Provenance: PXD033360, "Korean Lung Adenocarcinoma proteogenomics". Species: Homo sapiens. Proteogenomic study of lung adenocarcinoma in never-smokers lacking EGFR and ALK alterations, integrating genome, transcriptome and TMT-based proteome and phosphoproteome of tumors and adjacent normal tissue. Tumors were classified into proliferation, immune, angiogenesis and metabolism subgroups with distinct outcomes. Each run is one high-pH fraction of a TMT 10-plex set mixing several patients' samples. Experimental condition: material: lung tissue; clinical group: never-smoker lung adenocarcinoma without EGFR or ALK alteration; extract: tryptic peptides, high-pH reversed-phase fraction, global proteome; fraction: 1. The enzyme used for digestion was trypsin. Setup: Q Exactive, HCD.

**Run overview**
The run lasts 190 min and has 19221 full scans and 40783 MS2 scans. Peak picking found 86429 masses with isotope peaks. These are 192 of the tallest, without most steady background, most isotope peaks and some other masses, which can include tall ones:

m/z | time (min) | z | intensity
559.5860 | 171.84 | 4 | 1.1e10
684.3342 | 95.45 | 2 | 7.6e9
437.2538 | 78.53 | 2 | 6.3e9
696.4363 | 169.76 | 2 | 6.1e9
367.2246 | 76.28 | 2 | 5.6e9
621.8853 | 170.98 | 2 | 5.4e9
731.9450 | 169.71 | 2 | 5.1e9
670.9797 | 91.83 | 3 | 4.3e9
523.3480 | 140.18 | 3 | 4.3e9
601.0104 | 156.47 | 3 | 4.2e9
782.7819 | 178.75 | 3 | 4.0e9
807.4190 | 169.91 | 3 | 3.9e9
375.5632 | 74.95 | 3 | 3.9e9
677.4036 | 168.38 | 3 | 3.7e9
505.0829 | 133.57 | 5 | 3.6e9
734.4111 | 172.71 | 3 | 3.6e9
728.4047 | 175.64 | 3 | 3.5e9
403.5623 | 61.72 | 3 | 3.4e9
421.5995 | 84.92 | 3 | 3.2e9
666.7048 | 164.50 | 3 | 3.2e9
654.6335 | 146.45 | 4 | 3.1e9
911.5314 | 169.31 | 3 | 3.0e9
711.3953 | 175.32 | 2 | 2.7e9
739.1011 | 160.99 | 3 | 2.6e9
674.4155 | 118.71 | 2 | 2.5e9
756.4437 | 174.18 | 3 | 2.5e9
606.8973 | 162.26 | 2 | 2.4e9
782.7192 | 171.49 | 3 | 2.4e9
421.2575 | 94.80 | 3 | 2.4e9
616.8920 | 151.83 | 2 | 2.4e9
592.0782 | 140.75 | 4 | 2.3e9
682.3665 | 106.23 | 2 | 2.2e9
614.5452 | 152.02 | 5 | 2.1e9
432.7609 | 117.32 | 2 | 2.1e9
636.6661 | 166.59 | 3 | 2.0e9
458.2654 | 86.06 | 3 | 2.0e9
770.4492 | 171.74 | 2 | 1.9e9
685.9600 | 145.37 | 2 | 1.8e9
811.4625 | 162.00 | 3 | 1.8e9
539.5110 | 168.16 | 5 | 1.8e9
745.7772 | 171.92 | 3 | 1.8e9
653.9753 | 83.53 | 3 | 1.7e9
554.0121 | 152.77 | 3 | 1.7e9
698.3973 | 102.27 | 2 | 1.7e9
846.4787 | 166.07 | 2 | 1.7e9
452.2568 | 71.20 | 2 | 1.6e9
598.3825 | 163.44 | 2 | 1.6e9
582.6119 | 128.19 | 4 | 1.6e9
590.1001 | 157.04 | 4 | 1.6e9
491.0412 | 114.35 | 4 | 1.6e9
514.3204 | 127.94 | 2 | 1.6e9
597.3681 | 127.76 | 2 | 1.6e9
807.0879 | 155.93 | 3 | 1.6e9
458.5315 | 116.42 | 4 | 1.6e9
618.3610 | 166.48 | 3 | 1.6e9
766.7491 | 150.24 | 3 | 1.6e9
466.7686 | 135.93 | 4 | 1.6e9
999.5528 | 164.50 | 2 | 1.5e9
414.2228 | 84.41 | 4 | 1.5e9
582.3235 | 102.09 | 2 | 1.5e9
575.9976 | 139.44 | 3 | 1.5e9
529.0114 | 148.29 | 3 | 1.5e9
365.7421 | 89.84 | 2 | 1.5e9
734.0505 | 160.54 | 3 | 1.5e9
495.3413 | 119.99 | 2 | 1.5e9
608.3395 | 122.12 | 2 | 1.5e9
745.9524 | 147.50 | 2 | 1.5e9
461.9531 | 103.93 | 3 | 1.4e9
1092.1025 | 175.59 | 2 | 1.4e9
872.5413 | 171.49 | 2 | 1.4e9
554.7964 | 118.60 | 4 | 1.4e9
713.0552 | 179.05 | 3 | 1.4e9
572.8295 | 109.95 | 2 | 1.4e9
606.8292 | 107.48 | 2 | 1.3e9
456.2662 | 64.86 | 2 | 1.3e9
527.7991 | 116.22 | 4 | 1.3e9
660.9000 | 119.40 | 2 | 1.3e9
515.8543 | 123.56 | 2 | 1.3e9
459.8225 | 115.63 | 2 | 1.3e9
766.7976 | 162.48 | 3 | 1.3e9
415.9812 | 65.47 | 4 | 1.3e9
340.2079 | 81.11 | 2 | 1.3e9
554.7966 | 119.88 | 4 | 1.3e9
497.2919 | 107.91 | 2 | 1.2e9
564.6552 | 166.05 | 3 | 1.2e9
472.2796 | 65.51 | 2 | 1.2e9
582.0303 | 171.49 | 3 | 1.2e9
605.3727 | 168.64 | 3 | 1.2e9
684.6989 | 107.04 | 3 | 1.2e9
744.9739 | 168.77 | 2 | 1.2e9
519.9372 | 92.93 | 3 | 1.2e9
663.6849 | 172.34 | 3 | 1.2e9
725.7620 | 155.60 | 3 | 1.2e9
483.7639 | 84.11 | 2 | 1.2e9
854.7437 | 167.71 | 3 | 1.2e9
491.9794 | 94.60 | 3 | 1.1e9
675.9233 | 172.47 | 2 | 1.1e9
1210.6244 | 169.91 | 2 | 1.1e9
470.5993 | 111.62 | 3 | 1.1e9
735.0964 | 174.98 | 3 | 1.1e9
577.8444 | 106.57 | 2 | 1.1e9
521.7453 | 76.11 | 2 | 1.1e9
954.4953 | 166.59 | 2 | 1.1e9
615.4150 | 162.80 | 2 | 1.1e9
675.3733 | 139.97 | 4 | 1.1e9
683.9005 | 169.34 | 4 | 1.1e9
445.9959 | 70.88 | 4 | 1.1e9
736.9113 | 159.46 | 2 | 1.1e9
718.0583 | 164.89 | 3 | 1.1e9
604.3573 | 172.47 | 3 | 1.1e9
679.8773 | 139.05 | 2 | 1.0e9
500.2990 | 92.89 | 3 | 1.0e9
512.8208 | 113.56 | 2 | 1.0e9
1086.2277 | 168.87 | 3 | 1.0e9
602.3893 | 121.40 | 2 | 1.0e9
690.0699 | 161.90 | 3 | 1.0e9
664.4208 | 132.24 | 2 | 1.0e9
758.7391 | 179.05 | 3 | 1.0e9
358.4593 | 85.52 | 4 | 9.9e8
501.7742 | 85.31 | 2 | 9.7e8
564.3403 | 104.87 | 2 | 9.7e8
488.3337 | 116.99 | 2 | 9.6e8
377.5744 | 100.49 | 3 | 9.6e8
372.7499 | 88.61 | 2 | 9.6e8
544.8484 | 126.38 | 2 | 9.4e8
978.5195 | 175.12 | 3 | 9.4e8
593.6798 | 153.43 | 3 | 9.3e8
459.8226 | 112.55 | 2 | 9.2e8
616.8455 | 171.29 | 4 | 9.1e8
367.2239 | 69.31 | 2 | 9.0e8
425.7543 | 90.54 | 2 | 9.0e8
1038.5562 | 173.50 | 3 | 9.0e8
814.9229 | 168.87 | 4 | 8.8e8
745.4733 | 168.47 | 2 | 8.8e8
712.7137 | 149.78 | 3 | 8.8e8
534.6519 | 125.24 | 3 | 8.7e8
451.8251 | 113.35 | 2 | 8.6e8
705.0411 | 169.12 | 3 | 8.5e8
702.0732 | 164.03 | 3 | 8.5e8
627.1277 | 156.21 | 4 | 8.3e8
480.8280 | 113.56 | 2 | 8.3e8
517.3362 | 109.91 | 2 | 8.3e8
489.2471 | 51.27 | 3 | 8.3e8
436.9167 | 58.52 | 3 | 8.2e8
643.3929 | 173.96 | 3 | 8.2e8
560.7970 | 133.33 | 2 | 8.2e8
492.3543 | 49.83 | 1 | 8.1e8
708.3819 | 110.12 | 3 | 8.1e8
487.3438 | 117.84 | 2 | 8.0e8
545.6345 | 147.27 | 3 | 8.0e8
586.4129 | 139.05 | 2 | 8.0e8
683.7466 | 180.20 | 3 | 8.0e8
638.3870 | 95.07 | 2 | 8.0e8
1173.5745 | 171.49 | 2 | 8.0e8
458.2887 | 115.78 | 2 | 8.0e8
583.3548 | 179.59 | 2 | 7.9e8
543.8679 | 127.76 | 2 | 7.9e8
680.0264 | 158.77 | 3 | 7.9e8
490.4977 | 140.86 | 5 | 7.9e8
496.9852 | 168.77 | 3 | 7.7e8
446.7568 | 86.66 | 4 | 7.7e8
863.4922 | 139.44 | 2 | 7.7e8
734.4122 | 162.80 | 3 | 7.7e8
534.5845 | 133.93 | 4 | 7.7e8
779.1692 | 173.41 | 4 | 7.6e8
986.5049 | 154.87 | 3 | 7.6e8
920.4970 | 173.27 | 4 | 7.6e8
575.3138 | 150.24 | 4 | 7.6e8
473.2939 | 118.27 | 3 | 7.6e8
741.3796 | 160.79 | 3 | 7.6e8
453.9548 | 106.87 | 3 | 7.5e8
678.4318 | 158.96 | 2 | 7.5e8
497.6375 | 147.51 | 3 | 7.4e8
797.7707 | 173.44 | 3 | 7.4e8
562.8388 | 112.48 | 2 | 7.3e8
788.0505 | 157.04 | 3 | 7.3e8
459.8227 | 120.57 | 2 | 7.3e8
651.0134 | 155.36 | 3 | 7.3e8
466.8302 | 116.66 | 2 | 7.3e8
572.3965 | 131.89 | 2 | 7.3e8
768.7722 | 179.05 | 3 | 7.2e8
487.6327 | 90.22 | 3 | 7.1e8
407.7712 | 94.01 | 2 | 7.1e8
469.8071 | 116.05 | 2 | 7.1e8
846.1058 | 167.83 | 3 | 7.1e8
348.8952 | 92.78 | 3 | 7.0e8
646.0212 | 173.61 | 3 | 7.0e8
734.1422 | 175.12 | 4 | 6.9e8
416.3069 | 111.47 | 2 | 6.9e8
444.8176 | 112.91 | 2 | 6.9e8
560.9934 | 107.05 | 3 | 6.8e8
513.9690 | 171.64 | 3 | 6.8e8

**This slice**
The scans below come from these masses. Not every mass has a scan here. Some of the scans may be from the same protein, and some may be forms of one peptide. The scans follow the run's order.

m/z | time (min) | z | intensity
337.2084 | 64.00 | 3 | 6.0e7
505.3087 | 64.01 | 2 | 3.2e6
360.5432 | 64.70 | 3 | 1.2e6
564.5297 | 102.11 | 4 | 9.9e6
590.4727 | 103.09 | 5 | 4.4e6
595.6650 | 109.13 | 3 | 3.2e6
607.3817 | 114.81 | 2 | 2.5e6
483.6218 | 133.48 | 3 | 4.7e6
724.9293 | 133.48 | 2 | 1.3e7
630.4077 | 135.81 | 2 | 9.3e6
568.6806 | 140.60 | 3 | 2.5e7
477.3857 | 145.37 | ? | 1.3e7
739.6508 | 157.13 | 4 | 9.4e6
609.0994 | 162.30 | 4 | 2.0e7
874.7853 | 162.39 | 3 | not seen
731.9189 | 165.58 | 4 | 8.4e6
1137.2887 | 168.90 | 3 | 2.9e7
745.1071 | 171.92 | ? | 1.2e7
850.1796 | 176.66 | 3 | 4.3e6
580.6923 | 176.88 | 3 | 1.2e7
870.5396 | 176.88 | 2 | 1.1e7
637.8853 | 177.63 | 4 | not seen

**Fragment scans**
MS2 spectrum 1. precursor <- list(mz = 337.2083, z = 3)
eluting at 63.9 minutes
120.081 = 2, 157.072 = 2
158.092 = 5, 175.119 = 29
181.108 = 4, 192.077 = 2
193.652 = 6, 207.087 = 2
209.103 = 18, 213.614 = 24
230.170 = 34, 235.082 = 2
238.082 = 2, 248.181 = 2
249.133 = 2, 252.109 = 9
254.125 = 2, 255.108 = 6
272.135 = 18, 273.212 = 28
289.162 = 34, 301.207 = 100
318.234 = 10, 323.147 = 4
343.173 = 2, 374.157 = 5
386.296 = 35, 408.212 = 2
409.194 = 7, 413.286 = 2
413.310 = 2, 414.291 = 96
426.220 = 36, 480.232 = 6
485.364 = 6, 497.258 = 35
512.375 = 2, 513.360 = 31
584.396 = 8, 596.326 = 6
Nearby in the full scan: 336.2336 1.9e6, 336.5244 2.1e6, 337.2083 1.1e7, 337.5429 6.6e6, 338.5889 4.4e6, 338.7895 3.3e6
Peak identities: [(175.12, "y1"), (289.16, "y2"), (426.22, "y3"), (213.61, "y3^2"), (497.26, "y4"), (249.13, "y4^2"), (596.33, "y5"), (301.21, "b1"), (414.29, "b2"), (513.36, "b3"), (584.40, "b4"), (158.09, "y1-17"), (272.14, "y2-17"), (408.21, "y3-18"), (409.19, "y3-17"), (480.23, "y4-17"), (273.21, "a1"), (386.30, "a2"), (485.36, "a3"), (181.11, "int. AH-28"), (209.10, "int. AH"), (252.11, "int. HN"), (323.15, "int. AHN"), (230.17, "tag ion")]
Suggested sequence: (tmt)-AIVAHNR
ID confidence: 0.99
Close rivals: -
Source protein: Platelet endothelial cell adhesion molecule (PECAM1, P16284)

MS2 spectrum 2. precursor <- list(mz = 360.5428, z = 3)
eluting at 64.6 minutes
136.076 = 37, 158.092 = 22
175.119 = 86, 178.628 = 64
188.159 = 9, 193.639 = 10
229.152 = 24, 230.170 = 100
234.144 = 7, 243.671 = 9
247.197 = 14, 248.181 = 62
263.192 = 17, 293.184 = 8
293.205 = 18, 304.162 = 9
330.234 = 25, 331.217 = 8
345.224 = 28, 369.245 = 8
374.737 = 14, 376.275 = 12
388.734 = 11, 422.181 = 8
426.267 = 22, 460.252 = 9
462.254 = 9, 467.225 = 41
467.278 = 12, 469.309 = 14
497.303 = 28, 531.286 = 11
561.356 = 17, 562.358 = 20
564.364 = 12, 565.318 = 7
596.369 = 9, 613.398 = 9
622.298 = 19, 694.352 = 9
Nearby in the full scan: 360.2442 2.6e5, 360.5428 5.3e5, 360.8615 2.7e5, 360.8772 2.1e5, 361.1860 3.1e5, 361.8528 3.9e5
Peak identities: [(175.12, "y1"), (304.16, "y2"), (467.23, "y3"), (694.35, "y6"), (193.64, "b1^2"), (613.40, "b4"), (388.73, "b5^2"), (158.09, "y1-17"), (426.27, "b2-17"), (497.30, "b3-17"), (596.37, "b4-17"), (136.08, "immonium Y"), (230.17, "tag ion")]
Suggested sequence: (tmt)-RGAVYER
ID confidence: 0.95
Close rivals: -
Source protein: Kinetochore protein Nuf2 (NUF2, Q9BZD4)

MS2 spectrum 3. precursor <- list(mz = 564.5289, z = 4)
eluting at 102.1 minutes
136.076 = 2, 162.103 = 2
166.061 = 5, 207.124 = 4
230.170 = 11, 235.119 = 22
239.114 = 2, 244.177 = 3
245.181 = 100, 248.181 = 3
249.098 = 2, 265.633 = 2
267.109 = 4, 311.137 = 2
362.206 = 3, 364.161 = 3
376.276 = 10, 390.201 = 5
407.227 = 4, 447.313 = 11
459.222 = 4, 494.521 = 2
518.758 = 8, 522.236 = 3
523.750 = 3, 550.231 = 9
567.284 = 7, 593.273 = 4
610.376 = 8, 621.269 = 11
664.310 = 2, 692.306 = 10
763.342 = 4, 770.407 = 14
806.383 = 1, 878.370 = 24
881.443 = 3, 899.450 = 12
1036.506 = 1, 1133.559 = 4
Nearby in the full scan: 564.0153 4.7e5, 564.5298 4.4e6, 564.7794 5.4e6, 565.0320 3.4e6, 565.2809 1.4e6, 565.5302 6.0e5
Peak identities: none made
Suggested sequence: unidentified

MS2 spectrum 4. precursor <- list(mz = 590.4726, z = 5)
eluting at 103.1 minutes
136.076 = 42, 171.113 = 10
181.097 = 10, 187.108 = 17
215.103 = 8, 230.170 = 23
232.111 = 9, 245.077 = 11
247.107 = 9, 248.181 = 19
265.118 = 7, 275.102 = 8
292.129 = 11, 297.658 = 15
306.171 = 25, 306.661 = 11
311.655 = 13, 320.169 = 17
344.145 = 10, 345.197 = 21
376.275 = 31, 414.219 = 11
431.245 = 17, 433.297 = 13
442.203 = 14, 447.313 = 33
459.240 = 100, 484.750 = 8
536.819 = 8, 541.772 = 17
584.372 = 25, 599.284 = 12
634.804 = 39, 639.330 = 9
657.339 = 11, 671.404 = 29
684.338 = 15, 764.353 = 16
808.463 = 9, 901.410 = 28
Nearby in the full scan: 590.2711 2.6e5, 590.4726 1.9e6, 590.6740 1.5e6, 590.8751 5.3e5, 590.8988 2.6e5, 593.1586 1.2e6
Peak identities: [(376.28, "y1"), (447.31, "y2"), (584.37, "y3"), (671.40, "y4"), (808.46, "y5"), (484.75, "y6^2"), (541.77, "y7^2"), (599.28, "y8^2"), (634.80, "y9^2"), (684.34, "y10^2"), (764.35, "y11^2"), (345.20, "b1"), (459.24, "b2"), (657.34, "b4"), (901.41, "b6"), (639.33, "b4-18"), (431.25, "a2"), (171.11, "int. VA"), (187.11, "int. DV-28"), (215.10, "int. DV"), (245.08, "int. ED"), (292.13, "int. YQ"), (344.15, "int. EDV"), (136.08, "immonium Y"), (230.17, "tag ion")]
Suggested sequence: (tmt)-DNPTEDVEYQC(cam)VADNC(cam)HSHAK(tmt) isolated at M+1
ID confidence: 0.98
Close rivals: -
Source protein: Platelet endothelial cell adhesion molecule (PECAM1, P16284)

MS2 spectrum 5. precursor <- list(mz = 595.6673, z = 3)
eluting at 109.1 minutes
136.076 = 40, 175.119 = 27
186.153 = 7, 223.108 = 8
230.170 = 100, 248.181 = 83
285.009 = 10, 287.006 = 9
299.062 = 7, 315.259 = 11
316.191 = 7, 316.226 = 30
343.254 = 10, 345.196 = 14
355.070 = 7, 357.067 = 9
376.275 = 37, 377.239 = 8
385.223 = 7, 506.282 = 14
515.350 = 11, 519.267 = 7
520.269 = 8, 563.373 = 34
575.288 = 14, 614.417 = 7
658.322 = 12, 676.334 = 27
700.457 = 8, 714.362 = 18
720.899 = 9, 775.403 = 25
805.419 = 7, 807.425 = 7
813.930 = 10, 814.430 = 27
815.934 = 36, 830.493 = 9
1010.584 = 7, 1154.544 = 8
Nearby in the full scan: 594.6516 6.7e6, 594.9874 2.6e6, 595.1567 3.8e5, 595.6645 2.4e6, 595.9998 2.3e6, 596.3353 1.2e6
Peak identities: [(376.28, "y1"), (316.23, "y3^2"), (1010.58, "y6"), (720.90, "y10^2"), (345.20, "b1"), (575.29, "b3"), (676.33, "b4"), (775.40, "b5"), (1154.54, "b8"), (515.35, "y2-17"), (614.42, "y3-17"), (830.49, "y5-17"), (658.32, "b4-18"), (136.08, "immonium Y"), (230.17, "tag ion")]
Suggested sequence: (tmt)-DTETVYSEVRK(tmt)
ID confidence: 0.99
Close rivals: -
Source protein: Platelet endothelial cell adhesion molecule (PECAM1, P16284)

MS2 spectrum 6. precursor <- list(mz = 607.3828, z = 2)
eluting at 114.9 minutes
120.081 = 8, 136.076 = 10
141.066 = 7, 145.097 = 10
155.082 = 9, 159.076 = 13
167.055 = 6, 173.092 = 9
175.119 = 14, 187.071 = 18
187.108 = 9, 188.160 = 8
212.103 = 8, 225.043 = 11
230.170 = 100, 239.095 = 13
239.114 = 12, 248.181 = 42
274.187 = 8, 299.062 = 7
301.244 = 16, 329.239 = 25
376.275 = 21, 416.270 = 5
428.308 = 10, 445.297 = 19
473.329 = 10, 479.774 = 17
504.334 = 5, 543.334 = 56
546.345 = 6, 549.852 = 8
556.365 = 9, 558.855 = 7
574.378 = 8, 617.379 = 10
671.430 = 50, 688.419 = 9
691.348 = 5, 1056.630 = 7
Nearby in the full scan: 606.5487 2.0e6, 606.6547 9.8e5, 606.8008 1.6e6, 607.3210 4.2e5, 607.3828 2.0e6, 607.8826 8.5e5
Peak identities: [(473.33, "y2"), (574.38, "y3"), (671.43, "y4"), (329.24, "b1"), (428.31, "b2"), (543.33, "b3"), (549.85, "b6^2"), (556.37, "y3-18"), (301.24, "a1"), (230.17, "tag ion")]
Suggested sequence: (tmt)-VVDPTK(tmt)P
ID confidence: 0.99
Close rivals: -
Source protein: Kallistatin (SERPINA4, P29622)

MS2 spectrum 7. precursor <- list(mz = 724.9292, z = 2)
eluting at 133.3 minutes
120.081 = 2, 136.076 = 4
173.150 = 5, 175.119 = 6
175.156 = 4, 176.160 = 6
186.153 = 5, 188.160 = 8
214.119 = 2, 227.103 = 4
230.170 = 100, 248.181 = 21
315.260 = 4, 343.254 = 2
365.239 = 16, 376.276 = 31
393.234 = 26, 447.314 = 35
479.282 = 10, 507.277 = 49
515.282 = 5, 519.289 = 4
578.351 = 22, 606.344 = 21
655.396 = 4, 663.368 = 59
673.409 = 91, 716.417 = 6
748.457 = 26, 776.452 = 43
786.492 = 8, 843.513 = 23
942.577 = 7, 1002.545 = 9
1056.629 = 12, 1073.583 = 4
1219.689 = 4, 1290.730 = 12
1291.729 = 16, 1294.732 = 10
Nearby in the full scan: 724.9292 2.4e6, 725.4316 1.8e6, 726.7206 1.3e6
Peak identities: [(376.28, "y1"), (447.31, "y2"), (673.41, "y4"), (786.49, "y5"), (843.51, "y6"), (942.58, "y7"), (1056.63, "y8"), (393.23, "b1"), (507.28, "b2"), (606.34, "b3"), (663.37, "b4"), (776.45, "b5"), (1002.55, "b7"), (1073.58, "b8"), (655.40, "y4-18"), (365.24, "a1"), (479.28, "a2"), (578.35, "a3"), (748.46, "a5"), (716.42, "p-17^2"), (214.12, "int. NV"), (227.10, "int. PE"), (136.08, "immonium Y"), (230.17, "tag ion")]
Suggested sequence: (tmt)-YNVGLPEAK(tmt)
ID confidence: 0.99
Close rivals: -
Source protein: Integrin alpha-2 (ITGA2, P17301)

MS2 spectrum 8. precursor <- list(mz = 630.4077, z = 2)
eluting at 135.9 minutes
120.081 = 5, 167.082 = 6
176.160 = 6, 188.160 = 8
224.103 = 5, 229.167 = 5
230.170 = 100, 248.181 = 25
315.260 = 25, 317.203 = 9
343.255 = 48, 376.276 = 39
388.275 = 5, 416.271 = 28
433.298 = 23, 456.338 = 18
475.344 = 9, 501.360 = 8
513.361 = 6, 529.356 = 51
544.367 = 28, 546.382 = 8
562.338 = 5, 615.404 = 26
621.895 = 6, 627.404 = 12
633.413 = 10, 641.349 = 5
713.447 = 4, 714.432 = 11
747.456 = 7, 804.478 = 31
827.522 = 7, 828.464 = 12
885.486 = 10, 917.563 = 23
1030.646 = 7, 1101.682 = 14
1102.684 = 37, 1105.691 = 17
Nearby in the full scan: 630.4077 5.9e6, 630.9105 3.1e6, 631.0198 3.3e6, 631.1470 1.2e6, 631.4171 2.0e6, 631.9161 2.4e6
Peak identities: [(376.28, "y1"), (433.30, "y2"), (546.38, "y3"), (633.41, "y4"), (747.46, "y5"), (804.48, "y6"), (917.56, "y7"), (343.26, "b1"), (456.34, "b2"), (513.36, "b3"), (627.40, "b4"), (714.43, "b5"), (827.52, "b6"), (416.27, "y2-17"), (529.36, "y3-17"), (615.40, "y4-18"), (315.26, "a1"), (621.90, "p-17^2"), (230.17, "tag ion")]
Suggested sequence: (tmt)-LIGNSLGK(tmt)
ID confidence: 0.99
Close rivals: -
Source protein: Rab3 GTPase-activating protein catalytic subunit (RAB3GAP1, Q15042)

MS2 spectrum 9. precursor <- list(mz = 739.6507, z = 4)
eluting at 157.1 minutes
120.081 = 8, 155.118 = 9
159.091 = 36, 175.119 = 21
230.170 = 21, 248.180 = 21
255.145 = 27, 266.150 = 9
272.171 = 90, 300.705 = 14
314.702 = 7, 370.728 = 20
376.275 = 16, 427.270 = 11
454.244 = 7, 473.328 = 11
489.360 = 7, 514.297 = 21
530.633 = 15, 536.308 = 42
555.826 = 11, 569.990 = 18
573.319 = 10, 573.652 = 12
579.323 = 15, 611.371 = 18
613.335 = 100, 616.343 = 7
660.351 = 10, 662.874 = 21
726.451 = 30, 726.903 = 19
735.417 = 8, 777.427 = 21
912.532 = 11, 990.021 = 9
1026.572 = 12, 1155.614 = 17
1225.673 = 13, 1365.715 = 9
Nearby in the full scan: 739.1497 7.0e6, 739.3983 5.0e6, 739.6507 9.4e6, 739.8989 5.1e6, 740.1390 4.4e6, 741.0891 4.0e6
Peak identities: [(175.12, "y1"), (272.17, "y2"), (514.30, "y4"), (726.45, "y6"), (912.53, "y7"), (1026.57, "y8"), (1155.61, "y9"), (314.70, "b3^2"), (555.83, "b8^2"), (1225.67, "b9"), (613.34, "b9^2"), (662.87, "b10^2"), (726.90, "b11^2"), (255.15, "y2-17"), (611.37, "b3-17"), (159.09, "immonium W"), (230.17, "tag ion")]
Suggested sequence: (tmt)-LREPLSGQDVQM(ox)VTENWLVLEPR isolated at M+1
ID confidence: 0.90
Close rivals: -
Source protein: Coiled-coil and C2 domain-containing protein 1B (CC2D1B, Q5T0F9)

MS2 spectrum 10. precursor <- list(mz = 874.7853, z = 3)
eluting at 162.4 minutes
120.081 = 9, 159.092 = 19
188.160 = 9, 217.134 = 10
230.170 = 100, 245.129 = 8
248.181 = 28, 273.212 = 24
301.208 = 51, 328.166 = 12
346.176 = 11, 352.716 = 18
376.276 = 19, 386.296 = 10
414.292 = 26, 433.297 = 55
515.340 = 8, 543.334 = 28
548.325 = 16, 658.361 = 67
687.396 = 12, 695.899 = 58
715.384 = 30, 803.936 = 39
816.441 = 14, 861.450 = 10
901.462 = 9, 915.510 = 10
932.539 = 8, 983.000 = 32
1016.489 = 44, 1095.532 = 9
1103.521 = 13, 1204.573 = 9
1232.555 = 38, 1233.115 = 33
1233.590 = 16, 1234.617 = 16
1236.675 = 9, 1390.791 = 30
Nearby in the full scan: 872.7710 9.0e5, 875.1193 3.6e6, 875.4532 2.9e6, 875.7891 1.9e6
Peak identities: [(376.28, "y1"), (433.30, "y2"), (548.33, "y3"), (352.72, "y4^2"), (932.54, "y6"), (1390.79, "y10"), (695.90, "y10^2"), (803.94, "y12^2"), (861.45, "y13^2"), (983.00, "y15^2"), (301.21, "b1"), (414.29, "b2"), (543.33, "b3"), (658.36, "b4"), (715.38, "b5"), (901.46, "b6"), (1016.49, "b7"), (1103.52, "b8"), (1232.56, "b9"), (1095.53, "b17^2"), (687.40, "y4-17"), (816.44, "y5-17"), (915.51, "y6-17"), (273.21, "a1"), (386.30, "a2"), (515.34, "a3"), (1204.57, "a9"), (217.13, "int. PF-28"), (245.13, "int. PF"), (328.17, "int. PFT-18"), (346.18, "int. PFT"), (120.08, "immonium F"), (159.09, "immonium W"), (230.17, "tag ion")]
Suggested sequence: (tmt)-ALEDGWDSEPFTLVERDGK(tmt)
ID confidence: 0.99
Close rivals: -
Source protein: Cytosolic non-specific dipeptidase (CNDP2, Q96KP4)

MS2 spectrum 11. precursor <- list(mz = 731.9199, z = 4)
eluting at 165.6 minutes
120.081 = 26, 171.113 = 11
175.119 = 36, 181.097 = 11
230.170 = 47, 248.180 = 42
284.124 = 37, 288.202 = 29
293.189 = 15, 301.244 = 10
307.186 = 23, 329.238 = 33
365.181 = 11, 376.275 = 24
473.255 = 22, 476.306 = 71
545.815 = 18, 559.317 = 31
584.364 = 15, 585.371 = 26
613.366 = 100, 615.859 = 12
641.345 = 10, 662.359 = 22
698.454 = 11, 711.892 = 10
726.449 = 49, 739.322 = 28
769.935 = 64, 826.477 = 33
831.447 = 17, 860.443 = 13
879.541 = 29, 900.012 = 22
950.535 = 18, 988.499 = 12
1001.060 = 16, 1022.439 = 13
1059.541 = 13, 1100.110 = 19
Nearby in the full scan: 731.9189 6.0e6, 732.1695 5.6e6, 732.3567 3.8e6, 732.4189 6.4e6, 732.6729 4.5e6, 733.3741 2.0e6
Peak identities: [(175.12, "y1"), (288.20, "y2"), (584.36, "y10^2"), (769.94, "y14^2"), (826.48, "y15^2"), (900.01, "y16^2"), (950.54, "y17^2"), (1001.06, "y18^2"), (1100.11, "y20^2"), (329.24, "b1"), (476.31, "b2"), (613.37, "b3"), (307.19, "b3^2"), (726.45, "b4"), (879.54, "y7-17"), (301.24, "a1"), (585.37, "a3"), (698.45, "a4"), (171.11, "int. IG"), (120.08, "immonium F"), (230.17, "tag ion")]
Suggested sequence: (tmt)-VFHLPTTTFIGGQESALPLREIIR
ID confidence: 0.99
Close rivals: -
Source protein: 2-oxoglutarate dehydrogenase complex component E1 (OGDH, Q02218)

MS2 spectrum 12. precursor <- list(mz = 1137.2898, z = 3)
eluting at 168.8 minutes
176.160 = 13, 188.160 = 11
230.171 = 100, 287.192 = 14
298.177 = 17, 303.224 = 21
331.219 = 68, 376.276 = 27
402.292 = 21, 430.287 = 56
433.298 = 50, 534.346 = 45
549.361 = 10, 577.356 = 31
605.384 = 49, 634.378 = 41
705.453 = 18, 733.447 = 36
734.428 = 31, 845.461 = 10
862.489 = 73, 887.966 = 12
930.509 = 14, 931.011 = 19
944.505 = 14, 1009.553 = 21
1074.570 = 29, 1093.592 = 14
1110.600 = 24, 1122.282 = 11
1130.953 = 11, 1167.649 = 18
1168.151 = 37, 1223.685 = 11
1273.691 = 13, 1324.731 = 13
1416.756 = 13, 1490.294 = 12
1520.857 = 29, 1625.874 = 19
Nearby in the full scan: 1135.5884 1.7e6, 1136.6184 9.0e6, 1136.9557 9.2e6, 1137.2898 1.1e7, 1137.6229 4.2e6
Peak identities: [(376.28, "y1"), (433.30, "y2"), (534.35, "y3"), (605.38, "y4"), (734.43, "y5"), (1009.55, "y7"), (1110.60, "y8"), (1223.69, "y9"), (1324.73, "y10"), (1520.86, "y12"), (1167.65, "y20^2"), (331.22, "b1"), (430.29, "b2"), (577.36, "b3"), (634.38, "b4"), (733.45, "b5"), (862.49, "b6"), (1074.57, "b8"), (887.97, "b15^2"), (944.51, "b16^2"), (1273.69, "b22^2"), (845.46, "y6-17"), (303.22, "a1"), (402.29, "a2"), (549.36, "a3"), (705.45, "a5"), (1130.95, "p-17^3"), (298.18, "int. SIP"), (230.17, "tag ion"), (1168.15, "y20^2+i")]
Suggested sequence: (tmt)-TVFGVEPDLTREGGSIPVTLTFQEATGK(tmt) isolated at M+2
ID confidence: 0.99
Close rivals: -
Source protein: Cytosolic non-specific dipeptidase (CNDP2, Q96KP4)

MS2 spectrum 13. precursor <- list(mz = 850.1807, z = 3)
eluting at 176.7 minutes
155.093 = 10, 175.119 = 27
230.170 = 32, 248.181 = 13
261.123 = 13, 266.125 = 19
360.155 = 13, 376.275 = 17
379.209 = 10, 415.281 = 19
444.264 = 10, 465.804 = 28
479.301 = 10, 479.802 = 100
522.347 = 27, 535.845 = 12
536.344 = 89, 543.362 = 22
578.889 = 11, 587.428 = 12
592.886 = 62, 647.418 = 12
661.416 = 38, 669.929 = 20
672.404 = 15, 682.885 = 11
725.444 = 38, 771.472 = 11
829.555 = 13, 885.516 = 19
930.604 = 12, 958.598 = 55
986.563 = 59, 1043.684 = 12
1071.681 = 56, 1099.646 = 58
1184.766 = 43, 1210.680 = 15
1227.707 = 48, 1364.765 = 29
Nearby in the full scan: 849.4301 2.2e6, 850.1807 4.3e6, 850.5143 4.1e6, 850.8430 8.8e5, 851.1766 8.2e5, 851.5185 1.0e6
Peak identities: [(175.12, "y1"), (543.36, "y5"), (672.40, "y6"), (771.47, "y7"), (885.52, "y8"), (986.56, "y9"), (1099.65, "y10"), (1227.71, "y11"), (1364.77, "y12"), (682.89, "y12^2"), (587.43, "b1"), (829.56, "b3"), (415.28, "b3^2"), (958.60, "b4"), (479.80, "b4^2"), (1071.68, "b5"), (536.34, "b5^2"), (1184.77, "b6"), (592.89, "b6^2"), (661.42, "b7^2"), (725.44, "b8^2"), (1210.68, "y11-17"), (930.60, "a4"), (1043.68, "a5"), (266.13, "int. HQ"), (379.21, "int. IHQ"), (230.17, "tag ion")]
Suggested sequence: (tmt)-K(tmt)LEEIIHQITNVEALIAR
ID confidence: 0.99
Close rivals: -
Source protein: Rab3 GTPase-activating protein catalytic subunit (RAB3GAP1, Q15042)

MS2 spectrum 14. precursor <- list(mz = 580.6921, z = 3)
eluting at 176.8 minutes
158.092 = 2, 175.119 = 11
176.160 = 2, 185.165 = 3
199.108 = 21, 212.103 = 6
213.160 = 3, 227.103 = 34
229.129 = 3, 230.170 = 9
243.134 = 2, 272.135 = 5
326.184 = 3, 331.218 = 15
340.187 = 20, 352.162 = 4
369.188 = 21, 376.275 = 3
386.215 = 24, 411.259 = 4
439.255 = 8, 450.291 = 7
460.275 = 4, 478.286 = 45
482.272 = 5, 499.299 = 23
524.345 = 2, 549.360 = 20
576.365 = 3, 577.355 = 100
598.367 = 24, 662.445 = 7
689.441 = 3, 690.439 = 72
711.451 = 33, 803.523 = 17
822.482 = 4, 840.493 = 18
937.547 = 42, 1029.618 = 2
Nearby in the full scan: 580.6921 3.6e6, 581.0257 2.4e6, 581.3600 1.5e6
Peak identities: [(175.12, "y1"), (386.22, "y3"), (499.30, "y4"), (598.37, "y5"), (711.45, "y6"), (840.49, "y7"), (937.55, "y8"), (331.22, "b1"), (478.29, "b2"), (577.36, "b3"), (690.44, "b4"), (803.52, "b5"), (1029.62, "b7"), (158.09, "y1-17"), (272.14, "y2-17"), (369.19, "y3-17"), (482.27, "y4-17"), (822.48, "y7-18"), (460.28, "b2-18"), (450.29, "a2"), (549.36, "a3"), (662.45, "a4"), (185.17, "int. VI-28"), (199.11, "int. PE-28"), (212.10, "int. PN"), (213.16, "int. VI"), (227.10, "int. PE"), (243.13, "int. EL"), (340.19, "int. IPE"), (439.26, "int. PELV"), (230.17, "tag ion")]
Suggested sequence: (tmt)-TFVIIPELVLPNR
ID confidence: 0.99
Close rivals: -
Source protein: Cadherin-related family member 2 (CDHR2, Q9BYE9)

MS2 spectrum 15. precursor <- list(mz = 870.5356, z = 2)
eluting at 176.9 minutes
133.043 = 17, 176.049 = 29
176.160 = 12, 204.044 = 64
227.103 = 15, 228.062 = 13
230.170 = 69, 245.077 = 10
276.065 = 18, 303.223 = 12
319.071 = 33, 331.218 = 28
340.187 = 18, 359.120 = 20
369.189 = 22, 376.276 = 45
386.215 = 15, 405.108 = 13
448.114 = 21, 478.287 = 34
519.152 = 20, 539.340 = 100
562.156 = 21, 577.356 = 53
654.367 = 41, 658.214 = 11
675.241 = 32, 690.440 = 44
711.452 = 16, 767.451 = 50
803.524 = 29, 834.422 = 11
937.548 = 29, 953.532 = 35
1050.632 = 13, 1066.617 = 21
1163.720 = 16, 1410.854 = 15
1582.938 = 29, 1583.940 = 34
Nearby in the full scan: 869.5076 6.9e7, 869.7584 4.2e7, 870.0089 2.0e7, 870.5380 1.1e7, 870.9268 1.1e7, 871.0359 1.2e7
Same neutral mass as scan 14, at another charge and at about the same time. The peaks in common include that scan's b1, b2, b3, b4, b5, y3, y6 and y8.
Peak identities: [(386.22, "y3"), (711.45, "y6"), (937.55, "y8"), (1050.63, "y9"), (1163.72, "y10"), (331.22, "b1"), (478.29, "b2"), (577.36, "b3"), (690.44, "b4"), (803.52, "b5"), (369.19, "y3-17"), (303.22, "a1"), (340.19, "int. IPE"), (230.17, "tag ion")]
Suggested sequence: (tmt)-TFVIIPELVLPNR
ID confidence: 0.99
Close rivals: -
Source protein: Cadherin-related family member 2 (CDHR2, Q9BYE9)

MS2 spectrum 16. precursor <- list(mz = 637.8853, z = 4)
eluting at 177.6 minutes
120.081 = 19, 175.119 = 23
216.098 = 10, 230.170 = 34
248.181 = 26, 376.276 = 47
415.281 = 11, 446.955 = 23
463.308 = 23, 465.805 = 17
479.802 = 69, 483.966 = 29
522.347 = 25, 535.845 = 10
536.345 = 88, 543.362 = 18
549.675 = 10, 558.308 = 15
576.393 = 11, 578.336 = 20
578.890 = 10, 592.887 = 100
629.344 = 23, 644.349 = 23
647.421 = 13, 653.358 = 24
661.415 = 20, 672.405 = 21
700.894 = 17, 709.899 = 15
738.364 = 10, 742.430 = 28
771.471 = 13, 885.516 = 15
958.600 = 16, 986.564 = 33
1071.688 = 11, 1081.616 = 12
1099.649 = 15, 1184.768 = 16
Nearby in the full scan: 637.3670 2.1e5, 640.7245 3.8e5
The same neutral mass as scan 13, at another charge. Recurring here: that scan's b7^2, y1, y5, y6, y7, y8, y9 and y10.
Peak identities: [(175.12, "y1"), (543.36, "y5"), (672.41, "y6"), (771.47, "y7"), (885.52, "y8"), (986.56, "y9"), (1099.65, "y10"), (415.28, "b3^2"), (958.60, "b4"), (479.80, "b4^2"), (1071.69, "b5"), (536.35, "b5^2"), (1184.77, "b6"), (592.89, "b6^2"), (661.42, "b7^2"), (483.97, "b8^3"), (216.10, "int. TN"), (230.17, "tag ion")]
Suggested sequence: (tmt)-K(tmt)LEEIIHQITNVEALIAR
ID confidence: 0.99
Close rivals: -
Source protein: Rab3 GTPase-activating protein catalytic subunit (RAB3GAP1, Q15042)

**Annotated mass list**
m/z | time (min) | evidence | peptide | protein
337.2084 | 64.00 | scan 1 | (tmt)-AIVAHNR | PECAM1
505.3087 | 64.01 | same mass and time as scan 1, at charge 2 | (tmt)-AIVAHNR | PECAM1
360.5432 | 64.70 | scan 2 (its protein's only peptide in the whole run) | (tmt)-RGAVYER | NUF2 (rests on one peptide)
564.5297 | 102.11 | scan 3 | unknown | -
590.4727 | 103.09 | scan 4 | (tmt)-DNPTEDVEYQC(cam)VADNC(cam)HSHAK(tmt) isolated at M+1 | PECAM1
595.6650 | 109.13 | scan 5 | (tmt)-DTETVYSEVRK(tmt) | PECAM1
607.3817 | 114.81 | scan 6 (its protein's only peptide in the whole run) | (tmt)-VVDPTK(tmt)P | SERPINA4 (rests on one peptide)
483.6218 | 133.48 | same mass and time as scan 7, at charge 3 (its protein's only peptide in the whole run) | (tmt)-YNVGLPEAK(tmt) | ITGA2 (rests on one peptide)
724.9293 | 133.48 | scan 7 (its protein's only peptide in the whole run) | (tmt)-YNVGLPEAK(tmt) | ITGA2 (rests on one peptide)
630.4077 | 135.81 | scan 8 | (tmt)-LIGNSLGK(tmt) | RAB3GAP1
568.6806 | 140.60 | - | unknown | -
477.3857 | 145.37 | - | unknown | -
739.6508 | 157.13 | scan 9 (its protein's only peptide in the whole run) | (tmt)-LREPLSGQDVQM(ox)VTENWLVLEPR isolated at M+1 | CC2D1B (rests on one peptide)
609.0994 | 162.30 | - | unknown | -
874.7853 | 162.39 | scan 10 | (tmt)-ALEDGWDSEPFTLVERDGK(tmt) | CNDP2
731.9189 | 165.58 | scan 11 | (tmt)-VFHLPTTTFIGGQESALPLREIIR | OGDH
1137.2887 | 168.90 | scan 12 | (tmt)-TVFGVEPDLTREGGSIPVTLTFQEATGK(tmt) isolated at M+2 | CNDP2
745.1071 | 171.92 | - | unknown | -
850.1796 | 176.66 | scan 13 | (tmt)-K(tmt)LEEIIHQITNVEALIAR | RAB3GAP1
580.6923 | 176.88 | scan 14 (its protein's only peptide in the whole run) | (tmt)-TFVIIPELVLPNR | CDHR2 (rests on one peptide)
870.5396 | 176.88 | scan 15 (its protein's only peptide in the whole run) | (tmt)-TFVIIPELVLPNR | CDHR2 (rests on one peptide)
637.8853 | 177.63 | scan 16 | (tmt)-K(tmt)LEEIIHQITNVEALIAR | RAB3GAP1

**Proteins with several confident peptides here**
- Scans 1, 4 and 5: 3 peptides of Platelet endothelial cell adhesion molecule (PECAM1, P16284). These scans cover residues 277-283, 466-486 and 708-718 of its 738 residues.
- Scans 8, 13 and 16: 2 peptides of Rab3 GTPase-activating protein catalytic subunit (RAB3GAP1, Q15042). These scans cover residues 39-46 and 828-845 of its 981 residues.
- Scans 10 and 12: 2 peptides of Cytosolic non-specific dipeptidase (CNDP2, Q96KP4). These scans cover residues 106-124 and 403-430 of its 475 residues.